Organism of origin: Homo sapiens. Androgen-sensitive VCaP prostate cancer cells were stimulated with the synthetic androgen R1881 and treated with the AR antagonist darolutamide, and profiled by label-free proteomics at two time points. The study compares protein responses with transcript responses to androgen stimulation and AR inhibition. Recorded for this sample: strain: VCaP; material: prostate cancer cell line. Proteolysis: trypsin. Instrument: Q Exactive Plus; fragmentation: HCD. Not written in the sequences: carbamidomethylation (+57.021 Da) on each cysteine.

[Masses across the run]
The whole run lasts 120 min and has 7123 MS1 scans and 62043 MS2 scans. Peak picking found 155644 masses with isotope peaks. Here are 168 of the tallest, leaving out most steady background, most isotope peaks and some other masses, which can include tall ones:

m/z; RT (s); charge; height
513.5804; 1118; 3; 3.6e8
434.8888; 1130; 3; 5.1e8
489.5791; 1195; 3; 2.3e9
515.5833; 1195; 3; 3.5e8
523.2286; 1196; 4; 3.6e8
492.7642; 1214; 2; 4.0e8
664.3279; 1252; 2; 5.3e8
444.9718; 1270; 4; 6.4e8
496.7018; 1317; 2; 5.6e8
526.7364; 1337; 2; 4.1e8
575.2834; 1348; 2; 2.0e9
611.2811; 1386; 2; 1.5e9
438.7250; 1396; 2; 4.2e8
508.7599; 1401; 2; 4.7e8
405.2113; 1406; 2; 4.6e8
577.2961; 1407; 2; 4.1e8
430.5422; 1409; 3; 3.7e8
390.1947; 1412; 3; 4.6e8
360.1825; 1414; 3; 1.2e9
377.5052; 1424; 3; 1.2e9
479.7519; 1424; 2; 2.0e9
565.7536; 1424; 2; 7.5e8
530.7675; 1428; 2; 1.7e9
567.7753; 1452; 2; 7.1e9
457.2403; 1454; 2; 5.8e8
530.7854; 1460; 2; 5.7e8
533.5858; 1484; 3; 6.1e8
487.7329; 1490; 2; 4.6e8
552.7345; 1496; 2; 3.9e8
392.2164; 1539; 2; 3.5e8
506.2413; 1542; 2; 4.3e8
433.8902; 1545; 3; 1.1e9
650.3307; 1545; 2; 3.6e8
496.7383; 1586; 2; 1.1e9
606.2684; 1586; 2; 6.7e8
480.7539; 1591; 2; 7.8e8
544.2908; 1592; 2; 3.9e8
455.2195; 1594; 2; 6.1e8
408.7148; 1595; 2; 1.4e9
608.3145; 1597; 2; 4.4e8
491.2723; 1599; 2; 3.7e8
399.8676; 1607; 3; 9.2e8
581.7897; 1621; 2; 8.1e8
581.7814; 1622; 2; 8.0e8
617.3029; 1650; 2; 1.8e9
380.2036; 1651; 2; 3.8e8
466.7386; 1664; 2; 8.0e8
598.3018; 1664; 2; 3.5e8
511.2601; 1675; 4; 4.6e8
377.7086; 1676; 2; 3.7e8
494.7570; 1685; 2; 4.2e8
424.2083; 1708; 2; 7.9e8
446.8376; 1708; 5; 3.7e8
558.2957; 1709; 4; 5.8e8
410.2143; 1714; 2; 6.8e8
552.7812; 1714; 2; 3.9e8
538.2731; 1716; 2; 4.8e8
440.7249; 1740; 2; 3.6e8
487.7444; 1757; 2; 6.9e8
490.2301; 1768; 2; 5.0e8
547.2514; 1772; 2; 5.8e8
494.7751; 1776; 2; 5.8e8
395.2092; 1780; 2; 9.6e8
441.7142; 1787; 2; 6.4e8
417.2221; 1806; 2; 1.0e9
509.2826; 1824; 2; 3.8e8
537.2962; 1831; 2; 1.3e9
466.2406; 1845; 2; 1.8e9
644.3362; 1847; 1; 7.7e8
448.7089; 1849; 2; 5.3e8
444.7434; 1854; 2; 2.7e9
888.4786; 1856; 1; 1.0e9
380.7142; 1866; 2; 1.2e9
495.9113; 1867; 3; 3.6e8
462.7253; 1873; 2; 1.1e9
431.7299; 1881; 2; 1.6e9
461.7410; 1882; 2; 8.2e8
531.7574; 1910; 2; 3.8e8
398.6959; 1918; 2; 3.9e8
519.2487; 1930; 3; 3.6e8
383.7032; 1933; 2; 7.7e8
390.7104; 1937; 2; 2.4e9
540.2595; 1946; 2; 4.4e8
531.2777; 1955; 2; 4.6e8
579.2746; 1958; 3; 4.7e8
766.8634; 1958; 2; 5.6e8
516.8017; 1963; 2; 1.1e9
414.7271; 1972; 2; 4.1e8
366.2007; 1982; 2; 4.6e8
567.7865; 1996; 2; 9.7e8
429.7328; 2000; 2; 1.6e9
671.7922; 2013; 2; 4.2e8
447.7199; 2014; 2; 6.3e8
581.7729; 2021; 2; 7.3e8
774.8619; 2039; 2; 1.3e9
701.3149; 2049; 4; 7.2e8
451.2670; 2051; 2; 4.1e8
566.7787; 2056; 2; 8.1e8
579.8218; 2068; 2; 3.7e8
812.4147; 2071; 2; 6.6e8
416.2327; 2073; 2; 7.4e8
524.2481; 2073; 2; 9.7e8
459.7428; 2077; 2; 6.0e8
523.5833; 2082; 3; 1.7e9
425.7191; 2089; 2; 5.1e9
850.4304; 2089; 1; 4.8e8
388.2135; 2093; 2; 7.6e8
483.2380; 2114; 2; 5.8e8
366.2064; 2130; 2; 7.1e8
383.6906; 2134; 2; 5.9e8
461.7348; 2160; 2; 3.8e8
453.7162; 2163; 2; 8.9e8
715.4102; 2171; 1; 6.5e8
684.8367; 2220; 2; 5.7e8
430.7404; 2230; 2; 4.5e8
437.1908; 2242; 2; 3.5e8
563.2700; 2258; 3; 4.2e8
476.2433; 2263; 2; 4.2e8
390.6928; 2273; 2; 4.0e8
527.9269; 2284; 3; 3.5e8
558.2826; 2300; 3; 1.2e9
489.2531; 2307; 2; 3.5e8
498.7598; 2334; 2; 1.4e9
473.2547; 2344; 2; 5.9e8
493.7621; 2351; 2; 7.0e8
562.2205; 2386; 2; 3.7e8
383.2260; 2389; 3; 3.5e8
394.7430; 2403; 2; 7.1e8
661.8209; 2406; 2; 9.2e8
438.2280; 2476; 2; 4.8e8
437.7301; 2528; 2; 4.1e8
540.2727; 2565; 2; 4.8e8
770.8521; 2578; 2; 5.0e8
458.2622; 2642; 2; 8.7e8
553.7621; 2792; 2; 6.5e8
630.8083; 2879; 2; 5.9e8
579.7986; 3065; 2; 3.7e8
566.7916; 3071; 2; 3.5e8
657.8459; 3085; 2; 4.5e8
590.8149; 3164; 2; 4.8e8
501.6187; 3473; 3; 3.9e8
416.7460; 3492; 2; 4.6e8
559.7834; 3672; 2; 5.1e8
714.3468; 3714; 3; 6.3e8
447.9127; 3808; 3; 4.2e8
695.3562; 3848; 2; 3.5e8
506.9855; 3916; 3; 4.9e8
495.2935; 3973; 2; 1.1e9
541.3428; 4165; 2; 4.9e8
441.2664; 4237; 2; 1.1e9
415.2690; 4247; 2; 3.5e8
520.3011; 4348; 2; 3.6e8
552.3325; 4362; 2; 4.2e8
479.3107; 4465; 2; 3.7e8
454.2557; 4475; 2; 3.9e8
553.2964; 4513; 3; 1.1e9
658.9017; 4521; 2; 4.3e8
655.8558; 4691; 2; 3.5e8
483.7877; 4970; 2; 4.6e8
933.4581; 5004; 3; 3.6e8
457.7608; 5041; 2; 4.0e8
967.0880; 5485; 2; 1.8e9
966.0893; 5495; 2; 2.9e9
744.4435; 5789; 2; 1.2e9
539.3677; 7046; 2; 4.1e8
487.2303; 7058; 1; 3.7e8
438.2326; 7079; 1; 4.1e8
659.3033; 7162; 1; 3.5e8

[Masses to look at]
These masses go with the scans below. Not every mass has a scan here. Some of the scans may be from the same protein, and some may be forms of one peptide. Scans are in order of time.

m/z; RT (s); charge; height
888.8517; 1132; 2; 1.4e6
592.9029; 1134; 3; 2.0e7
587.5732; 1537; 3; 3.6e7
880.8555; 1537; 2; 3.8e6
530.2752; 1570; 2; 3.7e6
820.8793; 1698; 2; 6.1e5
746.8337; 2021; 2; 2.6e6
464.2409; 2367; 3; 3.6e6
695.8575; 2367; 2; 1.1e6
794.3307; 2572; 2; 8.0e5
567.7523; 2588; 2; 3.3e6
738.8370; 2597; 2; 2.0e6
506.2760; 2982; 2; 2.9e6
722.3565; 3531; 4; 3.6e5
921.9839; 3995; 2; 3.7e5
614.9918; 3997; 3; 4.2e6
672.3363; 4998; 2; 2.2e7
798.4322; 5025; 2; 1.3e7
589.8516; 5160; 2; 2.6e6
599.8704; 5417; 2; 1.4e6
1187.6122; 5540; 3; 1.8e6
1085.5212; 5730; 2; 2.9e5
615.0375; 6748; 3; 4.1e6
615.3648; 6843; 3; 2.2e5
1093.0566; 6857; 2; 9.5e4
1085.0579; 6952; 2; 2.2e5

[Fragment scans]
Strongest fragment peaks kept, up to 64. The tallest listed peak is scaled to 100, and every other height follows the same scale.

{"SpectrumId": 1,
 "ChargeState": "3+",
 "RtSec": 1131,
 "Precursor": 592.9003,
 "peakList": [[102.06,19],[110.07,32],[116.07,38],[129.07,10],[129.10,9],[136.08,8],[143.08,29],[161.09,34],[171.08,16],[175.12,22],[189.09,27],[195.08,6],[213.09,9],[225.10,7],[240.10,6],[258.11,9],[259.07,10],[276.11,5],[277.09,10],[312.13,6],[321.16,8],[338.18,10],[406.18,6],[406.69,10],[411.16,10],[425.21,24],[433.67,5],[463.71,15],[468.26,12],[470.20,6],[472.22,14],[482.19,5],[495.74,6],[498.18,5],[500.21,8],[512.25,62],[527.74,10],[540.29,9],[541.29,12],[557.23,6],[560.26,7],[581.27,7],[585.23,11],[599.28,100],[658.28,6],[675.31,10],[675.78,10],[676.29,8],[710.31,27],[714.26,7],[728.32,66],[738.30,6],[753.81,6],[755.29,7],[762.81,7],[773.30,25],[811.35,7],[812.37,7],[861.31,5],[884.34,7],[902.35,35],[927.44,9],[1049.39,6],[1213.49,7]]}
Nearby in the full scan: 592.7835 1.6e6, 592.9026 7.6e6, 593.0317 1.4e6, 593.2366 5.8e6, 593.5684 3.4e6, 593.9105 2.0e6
Possible sequences:
- STSSHGTDEM[+15.9949]ESSSYR 0.90
From: PHD finger protein 6 (PHF6, Q8IWS0)
Peak annotations: {"102.06": "Imm-E", "110.07": "Imm-H", "136.08": "Imm-Y", "161.09": "a2", "171.08": "b2-H2O", "175.12": "y1", "189.09": "b2", "225.10": "internal SH", "258.11": "b3-H2O", "259.07": "internal EM[+15.9949]-H2O", "277.09": "internal EM[+15.9949]", "312.13": "internal SSH", "321.16": "y2-NH3", "338.18": "y2", "411.16": "internal HGTD", "425.21": "y3", "482.19": "b5-H2O", "500.21": "b5", "512.25": "y4", "557.23": "b6", "581.27": "y5-H2O", "599.28": "y5", "658.28": "b7", "710.31": "y6-H2O", "728.32": "y6", "755.29": "b8-H2O", "773.30": "b8", "811.35": "y7-CH4SO", "884.34": "b9-H2O", "902.35": "b9", "1049.39": "b10", "1213.49": "y11-CH4SO"}

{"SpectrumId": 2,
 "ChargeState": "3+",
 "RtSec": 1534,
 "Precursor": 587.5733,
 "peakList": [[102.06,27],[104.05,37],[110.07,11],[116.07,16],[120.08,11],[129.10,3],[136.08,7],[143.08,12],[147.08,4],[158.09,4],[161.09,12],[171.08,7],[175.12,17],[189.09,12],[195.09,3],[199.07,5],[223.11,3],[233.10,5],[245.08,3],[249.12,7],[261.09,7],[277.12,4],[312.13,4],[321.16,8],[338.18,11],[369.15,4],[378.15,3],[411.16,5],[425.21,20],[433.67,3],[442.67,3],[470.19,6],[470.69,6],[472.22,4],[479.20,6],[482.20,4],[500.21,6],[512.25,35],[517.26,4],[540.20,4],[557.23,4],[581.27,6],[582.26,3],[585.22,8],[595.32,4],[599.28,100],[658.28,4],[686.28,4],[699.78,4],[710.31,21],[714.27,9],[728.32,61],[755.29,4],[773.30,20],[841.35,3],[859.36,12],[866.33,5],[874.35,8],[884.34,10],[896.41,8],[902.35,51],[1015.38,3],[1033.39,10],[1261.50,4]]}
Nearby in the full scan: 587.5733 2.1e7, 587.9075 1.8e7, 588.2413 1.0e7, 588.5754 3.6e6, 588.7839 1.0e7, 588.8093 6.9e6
Relative to scan 1, the neutral mass is about 15.98 Da lighter. Shared peaks include that scan's b8, b9, y1, y2, y3, y4, y5 and y6. Shifted by that mass: that scan's b10 to 1033.39.
Possible sequences:
- STSSHGTDEMESSSYR 0.99
From: PHD finger protein 6 (PHF6, Q8IWS0)
Peak annotations: {"102.06": "Imm-E", "104.05": "Imm-M", "110.07": "Imm-H", "136.08": "Imm-Y", "158.09": "y1-NH3", "161.09": "a2", "171.08": "b2-H2O", "175.12": "y1", "189.09": "b2", "195.09": "internal HG", "233.10": "internal EM-CO", "245.08": "internal DE", "261.09": "internal EM", "312.13": "internal SSH", "321.16": "y2-NH3", "338.18": "y2", "378.15": "b8-H2O^2+", "411.16": "internal HGTD", "425.21": "y3", "442.67": "b9-H2O^2+", "472.22": "a5", "482.20": "b5-H2O", "500.21": "b5", "512.25": "y4", "557.23": "b6", "581.27": "y5-H2O", "599.28": "y5", "658.28": "b7", "699.78": "y12^2+", "710.31": "y6-H2O", "728.32": "y6", "755.29": "b8-H2O", "773.30": "b8", "841.35": "y7-H2O", "859.36": "y7", "874.35": "a9", "884.34": "b9-H2O", "902.35": "b9", "1015.38": "b10-H2O", "1033.39": "b10", "1261.50": "y11"}

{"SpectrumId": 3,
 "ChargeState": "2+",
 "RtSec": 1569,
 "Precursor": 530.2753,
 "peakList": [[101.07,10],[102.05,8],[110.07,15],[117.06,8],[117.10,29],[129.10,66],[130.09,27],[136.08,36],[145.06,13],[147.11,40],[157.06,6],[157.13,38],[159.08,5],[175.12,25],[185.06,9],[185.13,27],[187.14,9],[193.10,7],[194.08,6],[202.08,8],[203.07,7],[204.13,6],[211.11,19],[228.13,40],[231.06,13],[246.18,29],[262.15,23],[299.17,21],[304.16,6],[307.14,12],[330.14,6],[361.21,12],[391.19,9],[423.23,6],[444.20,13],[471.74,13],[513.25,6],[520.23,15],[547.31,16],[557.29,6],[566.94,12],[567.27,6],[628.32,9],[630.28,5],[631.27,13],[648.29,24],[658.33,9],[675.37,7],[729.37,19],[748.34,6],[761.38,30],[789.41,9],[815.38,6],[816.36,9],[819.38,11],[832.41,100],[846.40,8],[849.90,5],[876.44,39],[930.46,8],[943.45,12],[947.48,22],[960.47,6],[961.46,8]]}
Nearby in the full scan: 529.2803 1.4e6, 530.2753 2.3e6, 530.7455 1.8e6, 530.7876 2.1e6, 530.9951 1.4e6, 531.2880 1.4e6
Possible sequences:
- VQALQEESR 0.99
From: CREB/ATF bZIP transcription factor (CREBZF, Q9NS37)
Peak annotations: {"101.07": "Imm-Q", "102.05": "Imm-E", "175.12": "y1", "211.11": "b2-NH3", "228.13": "b2", "262.15": "y2", "299.17": "b3", "391.19": "y3", "471.74": "y8-H2O^2+", "520.23": "y4", "631.27": "y5-NH3", "648.29": "y5", "761.38": "y6", "815.38": "y7-NH3", "832.41": "y7", "943.45": "y8-NH3", "960.47": "y8"}

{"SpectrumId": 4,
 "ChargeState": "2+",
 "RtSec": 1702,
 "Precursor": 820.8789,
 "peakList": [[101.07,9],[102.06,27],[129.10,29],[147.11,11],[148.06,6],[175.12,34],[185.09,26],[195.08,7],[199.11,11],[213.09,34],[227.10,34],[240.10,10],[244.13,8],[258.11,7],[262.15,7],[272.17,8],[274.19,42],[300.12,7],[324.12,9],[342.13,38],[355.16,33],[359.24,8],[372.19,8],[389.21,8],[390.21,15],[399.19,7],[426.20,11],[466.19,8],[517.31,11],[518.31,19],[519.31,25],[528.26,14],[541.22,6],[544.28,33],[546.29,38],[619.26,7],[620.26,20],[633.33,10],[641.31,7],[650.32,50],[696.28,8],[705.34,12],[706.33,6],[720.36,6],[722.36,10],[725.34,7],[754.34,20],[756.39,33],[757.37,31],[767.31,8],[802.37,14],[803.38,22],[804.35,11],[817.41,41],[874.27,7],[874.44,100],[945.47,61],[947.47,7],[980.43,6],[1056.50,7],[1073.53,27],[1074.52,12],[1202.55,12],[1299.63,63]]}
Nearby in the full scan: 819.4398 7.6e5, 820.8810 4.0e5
Possible sequences:
- DPEPEQAGPSSGVTNR 0.99
From: Ubiquitin carboxyl-terminal hydrolase 11 (USP11, P51784)
Peak annotations: {"101.07": "Imm-Q", "102.06": "Imm-E", "175.12": "y1", "185.09": "a2", "195.08": "b2-H2O", "199.11": "internal PE-CO", "213.09": "b2", "227.10": "internal PE", "240.10": "internal EQ-H2O", "244.13": "internal SGV", "258.11": "internal EQ", "324.12": "b3-H2O", "342.13": "b3", "355.16": "internal PEQ", "372.19": "internal GVTN", "390.21": "y3", "426.20": "internal PEQA", "528.26": "y11-H2O^2+", "633.33": "y6", "641.31": "y13-H2O^2+", "650.32": "y13^2+", "696.28": "b6", "706.33": "y14-NH3^2+", "720.36": "y7", "817.41": "y8", "874.44": "y9", "945.47": "y10", "1056.50": "y11-NH3", "1073.53": "y11", "1299.63": "y13"}

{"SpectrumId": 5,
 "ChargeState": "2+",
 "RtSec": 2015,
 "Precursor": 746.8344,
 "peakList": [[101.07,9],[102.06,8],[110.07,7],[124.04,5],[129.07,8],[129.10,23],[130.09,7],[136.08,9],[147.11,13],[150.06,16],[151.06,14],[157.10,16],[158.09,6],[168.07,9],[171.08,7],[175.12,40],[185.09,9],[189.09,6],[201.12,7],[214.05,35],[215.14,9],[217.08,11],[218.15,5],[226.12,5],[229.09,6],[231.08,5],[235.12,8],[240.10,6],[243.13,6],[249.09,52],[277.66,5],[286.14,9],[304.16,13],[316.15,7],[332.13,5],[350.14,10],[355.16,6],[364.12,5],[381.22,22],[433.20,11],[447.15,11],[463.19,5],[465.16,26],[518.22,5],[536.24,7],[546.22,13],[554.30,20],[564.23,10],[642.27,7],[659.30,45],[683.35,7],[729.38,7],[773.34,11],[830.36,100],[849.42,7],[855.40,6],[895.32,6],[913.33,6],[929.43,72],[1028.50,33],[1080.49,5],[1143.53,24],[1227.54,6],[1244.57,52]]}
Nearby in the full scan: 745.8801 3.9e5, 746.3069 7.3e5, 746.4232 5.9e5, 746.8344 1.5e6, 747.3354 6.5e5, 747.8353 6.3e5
Possible sequences:
- TM[+15.9949]TDVVGNPEEER 0.99
From: SWI/SNF-related matrix-associated actin-dependent regulator of chromatin subfamily D member 1 (SMARCD1, Q96GM5)
Peak annotations: {"102.06": "Imm-E", "129.10": "internal VG-CO", "157.10": "internal VG", "158.09": "y1-NH3", "175.12": "y1", "185.09": "b2-CH4SO", "189.09": "internal TD-CO", "217.08": "internal TD", "231.08": "b2-H2O", "249.09": "b2", "286.14": "b3-CH4SO", "304.16": "y2", "316.15": "internal TDV", "332.13": "b3-H2O", "350.14": "b3", "364.12": "internal M[+15.9949]TD", "433.20": "y3", "447.15": "b4-H2O", "463.19": "internal M[+15.9949]TDV", "465.16": "b4", "536.24": "a5", "546.22": "b5-H2O", "564.23": "b5", "642.27": "y5-NH3", "659.30": "y5", "773.34": "y6", "830.36": "y7", "929.43": "y8", "1028.50": "y9", "1143.53": "y10", "1227.54": "y11-NH3", "1244.57": "y11"}

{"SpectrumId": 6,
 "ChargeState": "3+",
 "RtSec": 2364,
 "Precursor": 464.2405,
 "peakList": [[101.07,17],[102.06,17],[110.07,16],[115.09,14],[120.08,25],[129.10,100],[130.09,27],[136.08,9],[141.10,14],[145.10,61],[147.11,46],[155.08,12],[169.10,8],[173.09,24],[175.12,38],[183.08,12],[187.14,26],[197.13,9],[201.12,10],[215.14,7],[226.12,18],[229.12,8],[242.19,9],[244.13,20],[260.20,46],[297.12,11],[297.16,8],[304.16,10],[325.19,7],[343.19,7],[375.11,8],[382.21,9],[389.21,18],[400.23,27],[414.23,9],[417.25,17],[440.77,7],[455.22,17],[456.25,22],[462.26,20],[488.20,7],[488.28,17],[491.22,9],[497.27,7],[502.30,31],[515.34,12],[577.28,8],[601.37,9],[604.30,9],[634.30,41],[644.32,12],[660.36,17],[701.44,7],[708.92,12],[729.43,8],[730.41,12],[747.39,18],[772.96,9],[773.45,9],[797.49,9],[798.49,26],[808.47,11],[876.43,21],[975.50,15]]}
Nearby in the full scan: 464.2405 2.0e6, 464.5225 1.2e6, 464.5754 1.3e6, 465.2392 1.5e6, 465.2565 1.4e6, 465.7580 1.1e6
Possible sequences:
- TADKVELGDSDLK 0.99
From: Nuclear factor related to kappa-B-binding protein (NFRKB, Q6P4R8)
Peak annotations: {"102.06": "Imm-E", "129.10": "y1-H2O", "130.09": "y1-NH3", "145.10": "a2", "147.11": "y1", "155.08": "b2-H2O", "173.09": "b2", "242.19": "y2-H2O", "260.20": "y2", "343.19": "internal DKV", "375.11": "internal GDSD", "414.23": "internal ADKV", "462.26": "y4", "497.27": "b5-H2O", "577.28": "y5", "634.30": "y6", "644.32": "b6", "747.39": "y7", "876.43": "y8", "975.50": "y9"}

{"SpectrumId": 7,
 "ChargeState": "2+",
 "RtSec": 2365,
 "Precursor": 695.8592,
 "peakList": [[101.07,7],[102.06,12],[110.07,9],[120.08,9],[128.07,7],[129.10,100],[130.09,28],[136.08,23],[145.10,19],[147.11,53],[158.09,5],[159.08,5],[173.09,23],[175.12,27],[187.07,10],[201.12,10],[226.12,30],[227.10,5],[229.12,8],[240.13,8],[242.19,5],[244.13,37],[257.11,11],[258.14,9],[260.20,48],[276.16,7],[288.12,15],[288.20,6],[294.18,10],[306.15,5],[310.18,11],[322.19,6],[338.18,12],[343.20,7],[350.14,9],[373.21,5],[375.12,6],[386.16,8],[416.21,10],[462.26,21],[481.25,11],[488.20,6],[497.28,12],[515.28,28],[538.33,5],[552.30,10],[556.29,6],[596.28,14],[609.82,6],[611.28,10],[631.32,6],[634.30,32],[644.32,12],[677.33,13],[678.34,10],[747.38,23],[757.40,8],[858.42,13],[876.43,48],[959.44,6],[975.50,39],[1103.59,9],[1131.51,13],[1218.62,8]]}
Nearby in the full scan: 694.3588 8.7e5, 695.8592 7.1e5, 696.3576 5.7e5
The same neutral mass as scan 6, in a different charge state and at about the same time. Recurring here: scan 6's b6, y1, y2, y4, y6, y7, y8 and y9.
Possible sequences:
- TADKVELGDSDLK 0.99
From: Nuclear factor related to kappa-B-binding protein (NFRKB, Q6P4R8)
Peak annotations: {"102.06": "Imm-E", "129.10": "y1-H2O", "130.09": "y1-NH3", "145.10": "a2", "147.11": "y1", "159.08": "internal AD-CO", "173.09": "b2", "187.07": "internal AD", "201.12": "internal VE-CO", "229.12": "internal VE", "242.19": "y2-H2O", "244.13": "internal DK", "260.20": "y2", "288.12": "b3", "343.20": "internal DKV", "375.12": "internal GDSD", "416.21": "b4", "462.26": "y4", "515.28": "b5", "552.30": "y10^2+", "609.82": "y11^2+", "634.30": "y6", "644.32": "b6", "747.38": "y7", "757.40": "b7", "858.42": "y8-H2O", "876.43": "y8", "975.50": "y9", "1103.59": "y10", "1131.51": "b11", "1218.62": "y11"}

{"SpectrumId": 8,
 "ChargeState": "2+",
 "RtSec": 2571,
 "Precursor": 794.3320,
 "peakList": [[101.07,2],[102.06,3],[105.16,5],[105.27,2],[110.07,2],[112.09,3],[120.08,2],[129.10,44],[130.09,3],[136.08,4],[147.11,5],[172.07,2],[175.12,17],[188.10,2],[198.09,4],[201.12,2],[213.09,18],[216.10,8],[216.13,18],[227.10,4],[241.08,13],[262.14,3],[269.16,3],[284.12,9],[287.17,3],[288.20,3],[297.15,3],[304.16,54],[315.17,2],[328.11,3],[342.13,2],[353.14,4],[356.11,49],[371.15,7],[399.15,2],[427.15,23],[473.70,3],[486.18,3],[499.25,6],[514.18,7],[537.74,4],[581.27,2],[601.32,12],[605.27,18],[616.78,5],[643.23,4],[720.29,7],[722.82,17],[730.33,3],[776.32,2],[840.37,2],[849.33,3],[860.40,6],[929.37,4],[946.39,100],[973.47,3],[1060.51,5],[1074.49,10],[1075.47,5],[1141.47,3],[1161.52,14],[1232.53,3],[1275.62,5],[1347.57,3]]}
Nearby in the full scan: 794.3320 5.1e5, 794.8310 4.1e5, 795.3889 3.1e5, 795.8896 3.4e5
Possible sequences:
- [+27.9949]-DPDASKPEDWDER 0.90
From: Calreticulin (CALR, P27797)
Peak annotations: {"102.06": "Imm-E", "112.09": "Imm-R-NH3", "175.12": "y1", "213.09": "a2", "216.13": "internal SK", "227.10": "internal PE", "241.08": "b2", "269.16": "internal ASK-H2O", "284.12": "internal PDA", "287.17": "internal ASK", "304.16": "y2", "328.11": "a3", "342.13": "internal PED", "356.11": "b3", "371.15": "internal PDAS", "399.15": "a4", "427.15": "b4", "473.70": "y7^2+", "486.18": "a5", "499.25": "internal PDASK", "514.18": "b5", "537.74": "y8^2+", "581.27": "y9^2+", "605.27": "y4", "616.78": "y10^2+", "643.23": "internal PEDWD", "720.29": "y5", "722.82": "y12^2+", "849.33": "y6", "929.37": "y7-NH3", "946.39": "y7", "1074.49": "y8", "1161.52": "y9", "1347.57": "y11"}

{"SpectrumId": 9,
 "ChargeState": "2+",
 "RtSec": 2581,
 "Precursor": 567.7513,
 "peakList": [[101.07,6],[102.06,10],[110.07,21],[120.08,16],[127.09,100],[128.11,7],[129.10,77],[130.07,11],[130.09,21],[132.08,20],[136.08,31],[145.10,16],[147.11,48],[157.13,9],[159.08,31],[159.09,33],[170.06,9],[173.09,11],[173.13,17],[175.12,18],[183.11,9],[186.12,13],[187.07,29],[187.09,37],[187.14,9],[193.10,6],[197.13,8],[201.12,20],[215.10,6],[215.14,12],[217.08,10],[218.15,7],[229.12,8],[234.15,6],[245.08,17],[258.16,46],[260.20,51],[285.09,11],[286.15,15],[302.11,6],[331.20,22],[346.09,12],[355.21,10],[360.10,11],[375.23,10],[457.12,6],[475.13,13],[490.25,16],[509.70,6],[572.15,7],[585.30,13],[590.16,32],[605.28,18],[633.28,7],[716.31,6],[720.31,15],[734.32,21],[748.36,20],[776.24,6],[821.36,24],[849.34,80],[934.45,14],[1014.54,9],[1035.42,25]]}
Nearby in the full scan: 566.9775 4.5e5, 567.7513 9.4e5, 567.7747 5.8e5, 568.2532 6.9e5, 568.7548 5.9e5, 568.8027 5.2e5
Possible sequences:
- VWDEDDDIK 0.99
From: Protein unc-13 homolog B (UNC13B, O14795) (or a close relative)
Peak annotations: {"102.06": "Imm-E", "129.10": "y1-H2O", "130.09": "y1-NH3", "147.11": "y1", "159.09": "Imm-W", "258.16": "a2", "260.20": "y2", "286.15": "b2", "346.09": "internal DDD", "360.10": "internal DED", "375.23": "y3", "475.13": "internal DEDD", "490.25": "y4", "509.70": "y8-NH3^2+", "605.28": "y5", "716.31": "y6-H2O", "734.32": "y6", "849.34": "y7", "1035.42": "y8"}

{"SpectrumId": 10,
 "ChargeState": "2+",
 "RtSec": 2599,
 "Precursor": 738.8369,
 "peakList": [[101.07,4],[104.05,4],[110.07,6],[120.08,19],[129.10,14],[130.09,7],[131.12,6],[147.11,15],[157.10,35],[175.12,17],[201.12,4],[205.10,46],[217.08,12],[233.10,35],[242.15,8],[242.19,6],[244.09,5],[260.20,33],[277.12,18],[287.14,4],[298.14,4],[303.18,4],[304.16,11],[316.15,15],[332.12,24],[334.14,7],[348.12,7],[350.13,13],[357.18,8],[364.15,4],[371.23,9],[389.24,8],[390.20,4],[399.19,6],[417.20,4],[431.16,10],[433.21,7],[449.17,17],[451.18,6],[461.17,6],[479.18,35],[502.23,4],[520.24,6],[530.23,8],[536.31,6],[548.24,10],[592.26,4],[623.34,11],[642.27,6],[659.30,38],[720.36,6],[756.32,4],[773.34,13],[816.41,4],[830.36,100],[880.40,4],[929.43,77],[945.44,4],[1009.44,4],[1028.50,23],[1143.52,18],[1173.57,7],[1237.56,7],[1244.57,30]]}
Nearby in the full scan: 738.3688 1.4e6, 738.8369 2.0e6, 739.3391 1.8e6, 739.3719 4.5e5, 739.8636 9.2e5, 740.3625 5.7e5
Relative to scan 5, this peptide measures about 15.99 Da lighter. Shared peaks include scan 5's y3, y5, y6, y7, y8, y9, y10 and y11. Shifted by that mass: that scan's b2 to 233.10, b3 to 334.14, b4 to 449.17, b5 to 548.24.
Possible sequences:
- TMTDVVGNPEEER 0.99
From: SWI/SNF-related matrix-associated actin-dependent regulator of chromatin subfamily D member 1 (SMARCD1, Q96GM5)
Peak annotations: {"104.05": "Imm-M", "129.10": "internal VG-CO", "157.10": "internal VG", "175.12": "y1", "205.10": "a2", "217.08": "internal TD", "233.10": "b2", "298.14": "internal TDV-H2O", "304.16": "y2", "316.15": "internal TDV", "334.14": "b3", "348.12": "internal MTD", "431.16": "b4-H2O", "433.21": "y3", "449.17": "b4", "520.24": "a5", "530.23": "b5-H2O", "548.24": "b5", "642.27": "y5-NH3", "659.30": "y5", "756.32": "y6-NH3", "773.34": "y6", "830.36": "y7", "929.43": "y8", "1028.50": "y9", "1143.52": "y10", "1244.57": "y11"}

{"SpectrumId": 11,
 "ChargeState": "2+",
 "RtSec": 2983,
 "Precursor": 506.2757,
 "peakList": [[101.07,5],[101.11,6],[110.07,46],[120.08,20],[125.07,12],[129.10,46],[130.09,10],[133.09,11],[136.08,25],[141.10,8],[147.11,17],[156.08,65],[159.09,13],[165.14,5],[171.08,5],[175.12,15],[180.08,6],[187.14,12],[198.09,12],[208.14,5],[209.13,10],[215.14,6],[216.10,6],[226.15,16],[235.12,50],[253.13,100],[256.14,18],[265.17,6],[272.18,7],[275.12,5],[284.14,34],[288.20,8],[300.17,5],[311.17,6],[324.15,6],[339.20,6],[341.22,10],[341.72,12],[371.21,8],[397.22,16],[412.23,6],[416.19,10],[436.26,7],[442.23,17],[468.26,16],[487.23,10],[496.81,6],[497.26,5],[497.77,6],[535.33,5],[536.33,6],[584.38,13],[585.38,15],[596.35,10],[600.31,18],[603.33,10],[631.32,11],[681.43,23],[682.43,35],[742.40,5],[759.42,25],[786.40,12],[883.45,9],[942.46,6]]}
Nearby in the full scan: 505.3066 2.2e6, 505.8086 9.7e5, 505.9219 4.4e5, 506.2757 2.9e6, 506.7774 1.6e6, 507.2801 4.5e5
Possible sequences:
- KPWLAYPH 0.99
From: Prenylcysteine oxidase 1 (PCYOX1, Q9UHG3)
Peak annotations: {"101.11": "a1", "110.07": "Imm-H", "136.08": "Imm-Y", "156.08": "y1", "159.09": "Imm-W", "208.14": "b2-H2O", "209.13": "b2-NH3", "226.15": "b2", "235.12": "y2-H2O", "253.13": "y2", "256.14": "internal PW-CO", "272.18": "internal WL-CO", "284.14": "internal PW", "300.17": "internal WL", "371.21": "b6-H2O^2+", "397.22": "internal PWL", "412.23": "b3", "416.19": "y3", "442.23": "y7^2+", "468.26": "internal PWLA", "487.23": "y4", "596.35": "b5", "600.31": "y5", "631.32": "internal PWLAY", "759.42": "b6", "786.40": "y6", "883.45": "y7"}

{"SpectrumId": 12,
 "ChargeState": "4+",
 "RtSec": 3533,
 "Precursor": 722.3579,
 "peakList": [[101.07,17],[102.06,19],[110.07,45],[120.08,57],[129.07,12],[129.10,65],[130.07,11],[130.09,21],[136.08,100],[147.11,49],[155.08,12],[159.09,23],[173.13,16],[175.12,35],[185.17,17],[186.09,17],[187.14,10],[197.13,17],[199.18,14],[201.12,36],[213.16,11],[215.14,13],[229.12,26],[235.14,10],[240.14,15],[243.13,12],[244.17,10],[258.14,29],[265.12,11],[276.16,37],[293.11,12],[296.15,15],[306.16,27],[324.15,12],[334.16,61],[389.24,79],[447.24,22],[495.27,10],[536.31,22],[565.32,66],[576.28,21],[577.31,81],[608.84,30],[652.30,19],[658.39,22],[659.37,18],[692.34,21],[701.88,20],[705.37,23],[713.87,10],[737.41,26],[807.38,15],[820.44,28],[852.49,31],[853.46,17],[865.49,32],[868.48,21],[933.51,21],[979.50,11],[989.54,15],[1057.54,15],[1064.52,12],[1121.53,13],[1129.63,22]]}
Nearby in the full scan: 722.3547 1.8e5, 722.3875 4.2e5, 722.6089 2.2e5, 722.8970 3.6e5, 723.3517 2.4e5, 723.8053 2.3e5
Possible sequences:
- LATM[+15.9949]M[+15.9949]VQGQEYEAGGSVIHPLNLHMK 0.60
From: Prenylcysteine oxidase 1 (PCYOX1, Q9UHG3), if the peptide is right
Peak annotations: {"101.07": "Imm-Q", "102.06": "Imm-E", "110.07": "Imm-H", "129.10": "y1-H2O", "130.09": "y1-NH3", "136.08": "Imm-Y", "147.11": "y1", "186.09": "internal AGG", "495.27": "y8^2+", "701.88": "y13^2+", "737.41": "y14^2+", "807.38": "b7", "852.49": "y7", "989.54": "y8"}

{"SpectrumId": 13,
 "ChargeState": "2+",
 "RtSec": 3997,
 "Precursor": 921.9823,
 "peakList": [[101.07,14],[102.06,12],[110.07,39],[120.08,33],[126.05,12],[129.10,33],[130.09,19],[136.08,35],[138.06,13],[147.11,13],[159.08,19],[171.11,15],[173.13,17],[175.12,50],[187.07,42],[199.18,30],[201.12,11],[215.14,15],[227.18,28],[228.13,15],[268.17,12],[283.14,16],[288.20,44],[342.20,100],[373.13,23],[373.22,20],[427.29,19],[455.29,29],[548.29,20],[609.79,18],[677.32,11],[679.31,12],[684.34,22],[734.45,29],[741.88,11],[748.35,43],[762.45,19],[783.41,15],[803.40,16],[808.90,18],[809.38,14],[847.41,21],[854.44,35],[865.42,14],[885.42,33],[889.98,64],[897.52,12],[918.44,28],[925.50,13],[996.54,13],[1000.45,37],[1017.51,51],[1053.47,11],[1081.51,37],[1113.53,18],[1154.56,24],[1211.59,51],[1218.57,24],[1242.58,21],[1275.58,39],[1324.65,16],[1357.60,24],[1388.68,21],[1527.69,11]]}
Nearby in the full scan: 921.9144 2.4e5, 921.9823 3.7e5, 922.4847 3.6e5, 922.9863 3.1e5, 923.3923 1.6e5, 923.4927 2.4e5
Possible sequences:
- ILDLLGHYAVM[+15.9949]NNPTR 0.99
From: Interleukin enhancer-binding factor 2 (ILF2, Q12905)
Peak annotations: {"110.07": "Imm-H", "136.08": "Imm-Y", "171.11": "internal LG", "175.12": "y1", "199.18": "a2", "227.18": "b2", "342.20": "b3", "373.22": "y3", "427.29": "a4", "455.29": "b4", "609.79": "y10^2+", "684.34": "y6-CH4SO", "734.45": "a7", "748.35": "y6", "762.45": "b7", "783.41": "y7-CH4SO", "808.90": "y14^2+", "847.41": "y7", "854.44": "y8-CH4SO", "865.42": "y15^2+", "889.98": "precursor-CH4SO^2+", "897.52": "a8", "918.44": "y8", "925.50": "b8", "996.54": "b9", "1017.51": "y9-CH4SO", "1081.51": "y9", "1154.56": "y10-CH4SO", "1211.59": "y11-CH4SO", "1218.57": "y10", "1275.58": "y11", "1388.68": "y12"}

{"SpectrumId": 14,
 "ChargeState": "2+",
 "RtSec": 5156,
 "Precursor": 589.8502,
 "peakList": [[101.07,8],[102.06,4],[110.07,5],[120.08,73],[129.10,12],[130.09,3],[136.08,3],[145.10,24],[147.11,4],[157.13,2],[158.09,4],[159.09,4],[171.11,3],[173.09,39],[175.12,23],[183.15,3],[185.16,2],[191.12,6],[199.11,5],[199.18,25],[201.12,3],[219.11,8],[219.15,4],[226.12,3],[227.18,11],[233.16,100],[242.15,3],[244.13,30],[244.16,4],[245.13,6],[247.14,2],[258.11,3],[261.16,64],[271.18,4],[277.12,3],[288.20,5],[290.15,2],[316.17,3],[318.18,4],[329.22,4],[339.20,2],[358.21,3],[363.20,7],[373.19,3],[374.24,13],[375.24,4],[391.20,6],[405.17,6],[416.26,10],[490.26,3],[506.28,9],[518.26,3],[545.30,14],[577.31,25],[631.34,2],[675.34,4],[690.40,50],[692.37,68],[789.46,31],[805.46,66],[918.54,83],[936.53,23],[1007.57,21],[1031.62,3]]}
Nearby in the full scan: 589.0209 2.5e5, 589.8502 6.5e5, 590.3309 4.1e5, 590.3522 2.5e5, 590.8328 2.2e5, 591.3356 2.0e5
Possible sequences:
- FIIIFEQIR 0.99
From: Sterol O-acyltransferase 1 (SOAT1, P35610)
Peak annotations: {"101.07": "Imm-Q", "120.08": "Imm-F", "158.09": "y1-NH3", "175.12": "y1", "199.18": "internal II-CO", "227.18": "internal II", "233.16": "a2", "242.15": "internal QI", "258.11": "internal EQ", "261.16": "b2", "271.18": "y2-NH3", "277.12": "internal FE", "288.20": "y2", "374.24": "b3", "405.17": "internal FEQ", "416.26": "y3", "518.26": "internal IFEQ", "545.30": "y4", "675.34": "y5-NH3", "692.37": "y5", "805.46": "y6", "918.54": "y7", "1031.62": "y8"}
Likely interfering peptide: TAAFVLAMLSR (2+, m/z 590.33): b2 173.09, b3 244.13, y3 375.24, b4 391.20, b5 490.26, y4 506.28, y5 577.31, y6 690.40, y7 789.46, y8 936.53, y9 1007.57

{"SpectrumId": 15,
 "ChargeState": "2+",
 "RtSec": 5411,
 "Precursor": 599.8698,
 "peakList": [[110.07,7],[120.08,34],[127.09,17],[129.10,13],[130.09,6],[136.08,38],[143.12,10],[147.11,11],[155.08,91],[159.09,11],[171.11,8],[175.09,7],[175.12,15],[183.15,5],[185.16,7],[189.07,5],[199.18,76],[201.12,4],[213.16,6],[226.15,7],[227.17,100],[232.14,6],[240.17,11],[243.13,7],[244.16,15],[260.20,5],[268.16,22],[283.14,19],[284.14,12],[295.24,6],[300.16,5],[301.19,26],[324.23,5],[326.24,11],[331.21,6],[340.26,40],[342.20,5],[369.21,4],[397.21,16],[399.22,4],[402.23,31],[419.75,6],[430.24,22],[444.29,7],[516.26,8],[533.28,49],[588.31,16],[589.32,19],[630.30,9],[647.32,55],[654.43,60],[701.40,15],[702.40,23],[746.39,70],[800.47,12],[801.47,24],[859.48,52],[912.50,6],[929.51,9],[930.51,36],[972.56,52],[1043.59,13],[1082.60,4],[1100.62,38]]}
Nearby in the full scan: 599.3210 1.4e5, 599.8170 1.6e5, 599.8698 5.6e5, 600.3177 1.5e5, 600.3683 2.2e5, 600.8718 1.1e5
Possible sequences:
- LLLLVNPFGGR 0.99
From: Sphingosine kinase 2 (SPHK2, Q9NRA0)
Peak annotations: {"120.08": "Imm-F", "175.12": "y1", "185.16": "internal LV-CO", "199.18": "a2", "213.16": "internal LV", "227.17": "b2", "232.14": "y2", "326.24": "internal LLV", "340.26": "b3", "430.24": "y8^2+", "516.26": "y5-NH3", "533.28": "y5", "630.30": "y6-NH3", "647.32": "y6", "746.39": "y7", "859.48": "y8", "972.56": "y9"}

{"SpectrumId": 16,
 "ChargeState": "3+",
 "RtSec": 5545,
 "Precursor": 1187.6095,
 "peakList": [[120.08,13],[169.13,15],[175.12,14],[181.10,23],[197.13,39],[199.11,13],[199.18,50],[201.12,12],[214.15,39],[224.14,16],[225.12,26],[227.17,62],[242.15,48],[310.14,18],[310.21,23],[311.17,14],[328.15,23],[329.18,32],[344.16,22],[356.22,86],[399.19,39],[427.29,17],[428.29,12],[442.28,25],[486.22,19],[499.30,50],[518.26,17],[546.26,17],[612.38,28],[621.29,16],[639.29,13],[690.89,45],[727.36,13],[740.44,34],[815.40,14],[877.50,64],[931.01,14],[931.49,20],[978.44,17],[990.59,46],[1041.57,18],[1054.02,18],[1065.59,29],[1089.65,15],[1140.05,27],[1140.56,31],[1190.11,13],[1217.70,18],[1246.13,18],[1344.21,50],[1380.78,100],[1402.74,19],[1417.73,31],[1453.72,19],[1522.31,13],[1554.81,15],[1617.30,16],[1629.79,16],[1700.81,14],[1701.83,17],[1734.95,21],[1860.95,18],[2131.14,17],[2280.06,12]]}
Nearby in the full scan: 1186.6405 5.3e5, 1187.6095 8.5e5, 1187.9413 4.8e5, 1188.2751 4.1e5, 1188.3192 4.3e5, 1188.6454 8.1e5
Possible sequences:
- QLSPTEAFPVLVGDMDNSGSLNAQVIHQLGPGLR 0.99
From: Mitochondrial import receptor subunit TOM40 homolog (TOMM40, O96008)
Peak annotations: {"120.08": "Imm-F", "169.13": "internal PV-CO", "175.12": "y1", "181.10": "internal PT-H2O", "197.13": "internal PV", "199.11": "internal PT", "201.12": "internal LS", "214.15": "a2", "224.14": "b2-H2O", "225.12": "b2-NH3", "242.15": "b2", "310.14": "internal PTE-H2O", "310.21": "internal PVL", "311.17": "b3-H2O", "328.15": "internal PTE", "329.18": "b3", "399.19": "internal PTEA", "442.28": "y4", "499.30": "y5", "546.26": "internal PTEAF", "612.38": "y6", "639.29": "b6-NH3", "727.36": "b7", "740.44": "y7", "877.50": "y8", "931.01": "y18^2+", "990.59": "y9", "1054.02": "y20^2+", "1089.65": "y10", "1140.05": "y22^2+", "1217.70": "y11", "1246.13": "y24^2+", "1344.21": "y26^2+", "1417.73": "y27^2+", "1700.81": "b16", "1701.83": "b16 isotope"}

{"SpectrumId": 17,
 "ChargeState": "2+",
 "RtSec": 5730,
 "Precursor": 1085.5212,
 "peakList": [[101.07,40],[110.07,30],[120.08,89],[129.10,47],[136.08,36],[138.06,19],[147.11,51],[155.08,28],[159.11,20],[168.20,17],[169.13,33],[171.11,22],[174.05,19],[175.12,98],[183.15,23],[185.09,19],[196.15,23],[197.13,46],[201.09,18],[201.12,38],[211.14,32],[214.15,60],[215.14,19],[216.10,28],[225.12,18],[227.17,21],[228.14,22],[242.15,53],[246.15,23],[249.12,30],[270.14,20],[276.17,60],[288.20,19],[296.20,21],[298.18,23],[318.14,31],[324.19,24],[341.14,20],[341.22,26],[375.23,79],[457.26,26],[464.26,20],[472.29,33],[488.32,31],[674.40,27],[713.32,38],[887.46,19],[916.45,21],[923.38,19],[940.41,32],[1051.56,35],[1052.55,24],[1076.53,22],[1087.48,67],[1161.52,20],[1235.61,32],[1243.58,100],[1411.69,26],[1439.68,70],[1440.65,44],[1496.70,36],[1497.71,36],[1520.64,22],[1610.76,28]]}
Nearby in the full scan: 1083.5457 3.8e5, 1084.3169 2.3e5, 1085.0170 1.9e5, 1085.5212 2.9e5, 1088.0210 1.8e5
Possible sequences: not identified

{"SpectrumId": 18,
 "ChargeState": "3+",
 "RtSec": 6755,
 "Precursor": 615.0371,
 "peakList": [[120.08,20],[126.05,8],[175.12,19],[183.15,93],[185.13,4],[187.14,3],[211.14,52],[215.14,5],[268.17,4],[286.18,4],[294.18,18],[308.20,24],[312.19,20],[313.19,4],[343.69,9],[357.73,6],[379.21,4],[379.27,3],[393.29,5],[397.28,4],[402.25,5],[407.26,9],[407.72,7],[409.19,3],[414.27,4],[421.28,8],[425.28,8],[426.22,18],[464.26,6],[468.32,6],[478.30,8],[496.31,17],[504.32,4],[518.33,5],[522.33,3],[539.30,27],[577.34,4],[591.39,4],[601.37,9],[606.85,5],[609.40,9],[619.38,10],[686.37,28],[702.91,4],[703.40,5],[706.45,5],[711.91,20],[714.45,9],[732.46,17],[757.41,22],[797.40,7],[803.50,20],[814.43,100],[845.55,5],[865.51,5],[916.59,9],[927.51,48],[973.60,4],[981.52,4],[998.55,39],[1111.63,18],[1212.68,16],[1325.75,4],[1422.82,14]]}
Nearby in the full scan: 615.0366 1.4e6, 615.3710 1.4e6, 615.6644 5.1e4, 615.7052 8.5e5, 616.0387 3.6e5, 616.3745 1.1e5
Possible sequences:
- LPPLPLTLALGAFLNHR 0.99
From: Mitochondrial import receptor subunit TOM40 homolog (TOMM40, O96008)
Peak annotations: {"120.08": "Imm-F", "175.12": "y1", "183.15": "a2", "185.13": "internal LA", "187.14": "internal LT-CO", "211.14": "b2", "215.14": "internal LT", "268.17": "internal TLA-H2O", "286.18": "internal TLA", "294.18": "internal PLT-H2O", "308.20": "b3", "312.19": "internal PLT", "343.69": "y5^2+", "379.21": "y6^2+", "393.29": "a4", "407.72": "y7^2+", "409.19": "y3-NH3", "421.28": "b4", "425.28": "internal LPLT", "426.22": "y3", "464.26": "y8^2+", "496.31": "internal PLTLA", "518.33": "b5", "522.33": "internal PLPLT", "539.30": "y4", "577.34": "y16^3+", "606.85": "y11^2+", "609.40": "internal PLTLAL", "619.38": "internal PPLPLT", "686.37": "y5", "702.91": "y13-H2O^2+", "703.40": "y13-NH3^2+", "711.91": "y13^2+", "714.45": "b7-H2O", "732.46": "b7", "757.41": "y6", "797.40": "y7-NH3", "814.43": "y7", "845.55": "b8", "865.51": "y16^2+", "916.59": "b9", "927.51": "y8", "981.52": "y9-NH3", "998.55": "y9", "1111.63": "y10", "1212.68": "y11", "1325.75": "y12", "1422.82": "y13"}

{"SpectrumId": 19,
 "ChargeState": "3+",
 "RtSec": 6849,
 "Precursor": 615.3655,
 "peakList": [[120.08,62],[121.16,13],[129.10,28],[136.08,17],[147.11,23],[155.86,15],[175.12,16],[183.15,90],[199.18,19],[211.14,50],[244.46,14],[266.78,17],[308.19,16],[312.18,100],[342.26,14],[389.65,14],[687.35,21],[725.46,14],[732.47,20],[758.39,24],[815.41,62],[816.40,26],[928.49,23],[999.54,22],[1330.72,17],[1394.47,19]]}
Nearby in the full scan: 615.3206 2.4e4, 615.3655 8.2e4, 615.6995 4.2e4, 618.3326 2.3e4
Compared with scan 18, the neutral mass is about 0.99 Da heavier. Shared peaks include that scan's b2, b7 and y1. Shifted by that mass: scan 18's y5 to 687.35, y6 to 758.39, y7 to 815.41, y8 to 928.49, y9 to 999.54.
Possible sequences:
- LPPLPLTLALGAFLN[+0.9840]HR 0.98
From: Mitochondrial import receptor subunit TOM40 homolog (TOMM40, O96008)
Peak annotations: {"120.08": "Imm-F", "175.12": "y1", "183.15": "a2", "211.14": "b2", "312.18": "y2", "687.35": "y5", "732.47": "b7", "758.39": "y6", "815.41": "y7", "928.49": "y8", "999.54": "y9"}

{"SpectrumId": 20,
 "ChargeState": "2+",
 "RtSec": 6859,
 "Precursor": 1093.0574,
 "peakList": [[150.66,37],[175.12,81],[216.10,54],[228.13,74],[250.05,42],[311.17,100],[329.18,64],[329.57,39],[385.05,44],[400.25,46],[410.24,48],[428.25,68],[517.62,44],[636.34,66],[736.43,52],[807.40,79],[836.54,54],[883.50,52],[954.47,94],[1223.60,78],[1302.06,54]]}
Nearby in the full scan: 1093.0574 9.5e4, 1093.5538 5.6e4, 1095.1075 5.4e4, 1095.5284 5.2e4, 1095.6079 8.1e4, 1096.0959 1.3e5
Possible sequences:
- LNTVLDELSM[+15.9949]VFGNSFQVR 0.90
From: Protein unc-13 homolog B (UNC13B, O14795)
Peak annotations: {"175.12": "y1", "216.10": "internal NT", "228.13": "b2", "311.17": "b3-H2O", "329.18": "b3", "400.25": "a4", "410.24": "b4-H2O", "428.25": "b4", "636.34": "y5", "807.40": "y7", "954.47": "y8", "1223.60": "y11-CH4SO"}

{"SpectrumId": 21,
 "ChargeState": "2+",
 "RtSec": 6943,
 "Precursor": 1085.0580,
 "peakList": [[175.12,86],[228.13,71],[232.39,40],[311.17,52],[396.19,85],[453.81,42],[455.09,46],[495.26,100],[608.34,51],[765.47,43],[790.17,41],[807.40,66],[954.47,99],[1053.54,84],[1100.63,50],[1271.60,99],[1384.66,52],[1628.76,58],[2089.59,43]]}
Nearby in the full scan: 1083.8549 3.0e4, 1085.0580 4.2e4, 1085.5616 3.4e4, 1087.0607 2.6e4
Compared with scan 20, this peptide measures about 16.00 Da lighter. Shared peaks include scan 20's b2, y1, y7 and y8.
Possible sequences:
- LNTVLDELSMVFGNSFQVR 0.90
From: Protein unc-13 homolog B (UNC13B, O14795)
Peak annotations: {"175.12": "y1", "228.13": "b2", "311.17": "b3-H2O", "807.40": "y7", "954.47": "y8", "1053.54": "y9", "1271.60": "y11", "1384.66": "y12", "1628.76": "y14"}

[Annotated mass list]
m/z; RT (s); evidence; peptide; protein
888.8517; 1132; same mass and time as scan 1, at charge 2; STSSHGTDEM[+15.9949]ESSSYR; PHF6
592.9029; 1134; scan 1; STSSHGTDEM[+15.9949]ESSSYR; PHF6
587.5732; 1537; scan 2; STSSHGTDEMESSSYR; PHF6
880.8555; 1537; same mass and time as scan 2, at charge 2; STSSHGTDEMESSSYR; PHF6
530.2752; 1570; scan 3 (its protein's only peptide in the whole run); VQALQEESR; CREBZF (rests on one peptide)
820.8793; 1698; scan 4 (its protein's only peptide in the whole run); DPEPEQAGPSSGVTNR; USP11 (rests on one peptide)
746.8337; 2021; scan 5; TM[+15.9949]TDVVGNPEEER; SMARCD1
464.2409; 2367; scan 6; TADKVELGDSDLK; NFRKB
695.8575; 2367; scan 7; TADKVELGDSDLK; NFRKB
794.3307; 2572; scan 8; [+27.9949]-DPDASKPEDWDER; CALR
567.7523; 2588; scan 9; VWDEDDDIK; UNC13B (or a close relative)
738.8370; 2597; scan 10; TMTDVVGNPEEER; SMARCD1
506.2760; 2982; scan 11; KPWLAYPH; PCYOX1
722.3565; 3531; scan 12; LATM[+15.9949]M[+15.9949]VQGQEYEAGGSVIHPLNLHMK (uncertain); PCYOX1, if the peptide is right
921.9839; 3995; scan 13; ILDLLGHYAVM[+15.9949]NNPTR; ILF2
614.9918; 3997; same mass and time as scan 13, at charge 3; ILDLLGHYAVM[+15.9949]NNPTR; ILF2
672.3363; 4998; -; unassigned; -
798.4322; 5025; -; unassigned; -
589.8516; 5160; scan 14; FIIIFEQIR; SOAT1
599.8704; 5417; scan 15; LLLLVNPFGGR; SPHK2
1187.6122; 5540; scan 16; QLSPTEAFPVLVGDMDNSGSLNAQVIHQLGPGLR; TOMM40
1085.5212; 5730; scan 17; unassigned; -
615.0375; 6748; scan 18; LPPLPLTLALGAFLNHR; TOMM40
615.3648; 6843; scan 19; LPPLPLTLALGAFLN[+0.9840]HR; TOMM40
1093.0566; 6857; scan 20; LNTVLDELSM[+15.9949]VFGNSFQVR; UNC13B
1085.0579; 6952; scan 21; LNTVLDELSMVFGNSFQVR; UNC13B

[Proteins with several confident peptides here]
- Scans 9, 20 and 21: 2 peptides of Protein unc-13 homolog B (UNC13B, O14795). These scans cover residues 666-674 and 1211-1229 of its 1591 residues. 1 of the peptides could also come from a close relative.
- Scans 16, 18 and 19: 2 peptides of Mitochondrial import receptor subunit TOM40 homolog (TOMM40, O96008). These scans cover residues 140-173 and 332-348 of its 361 residues.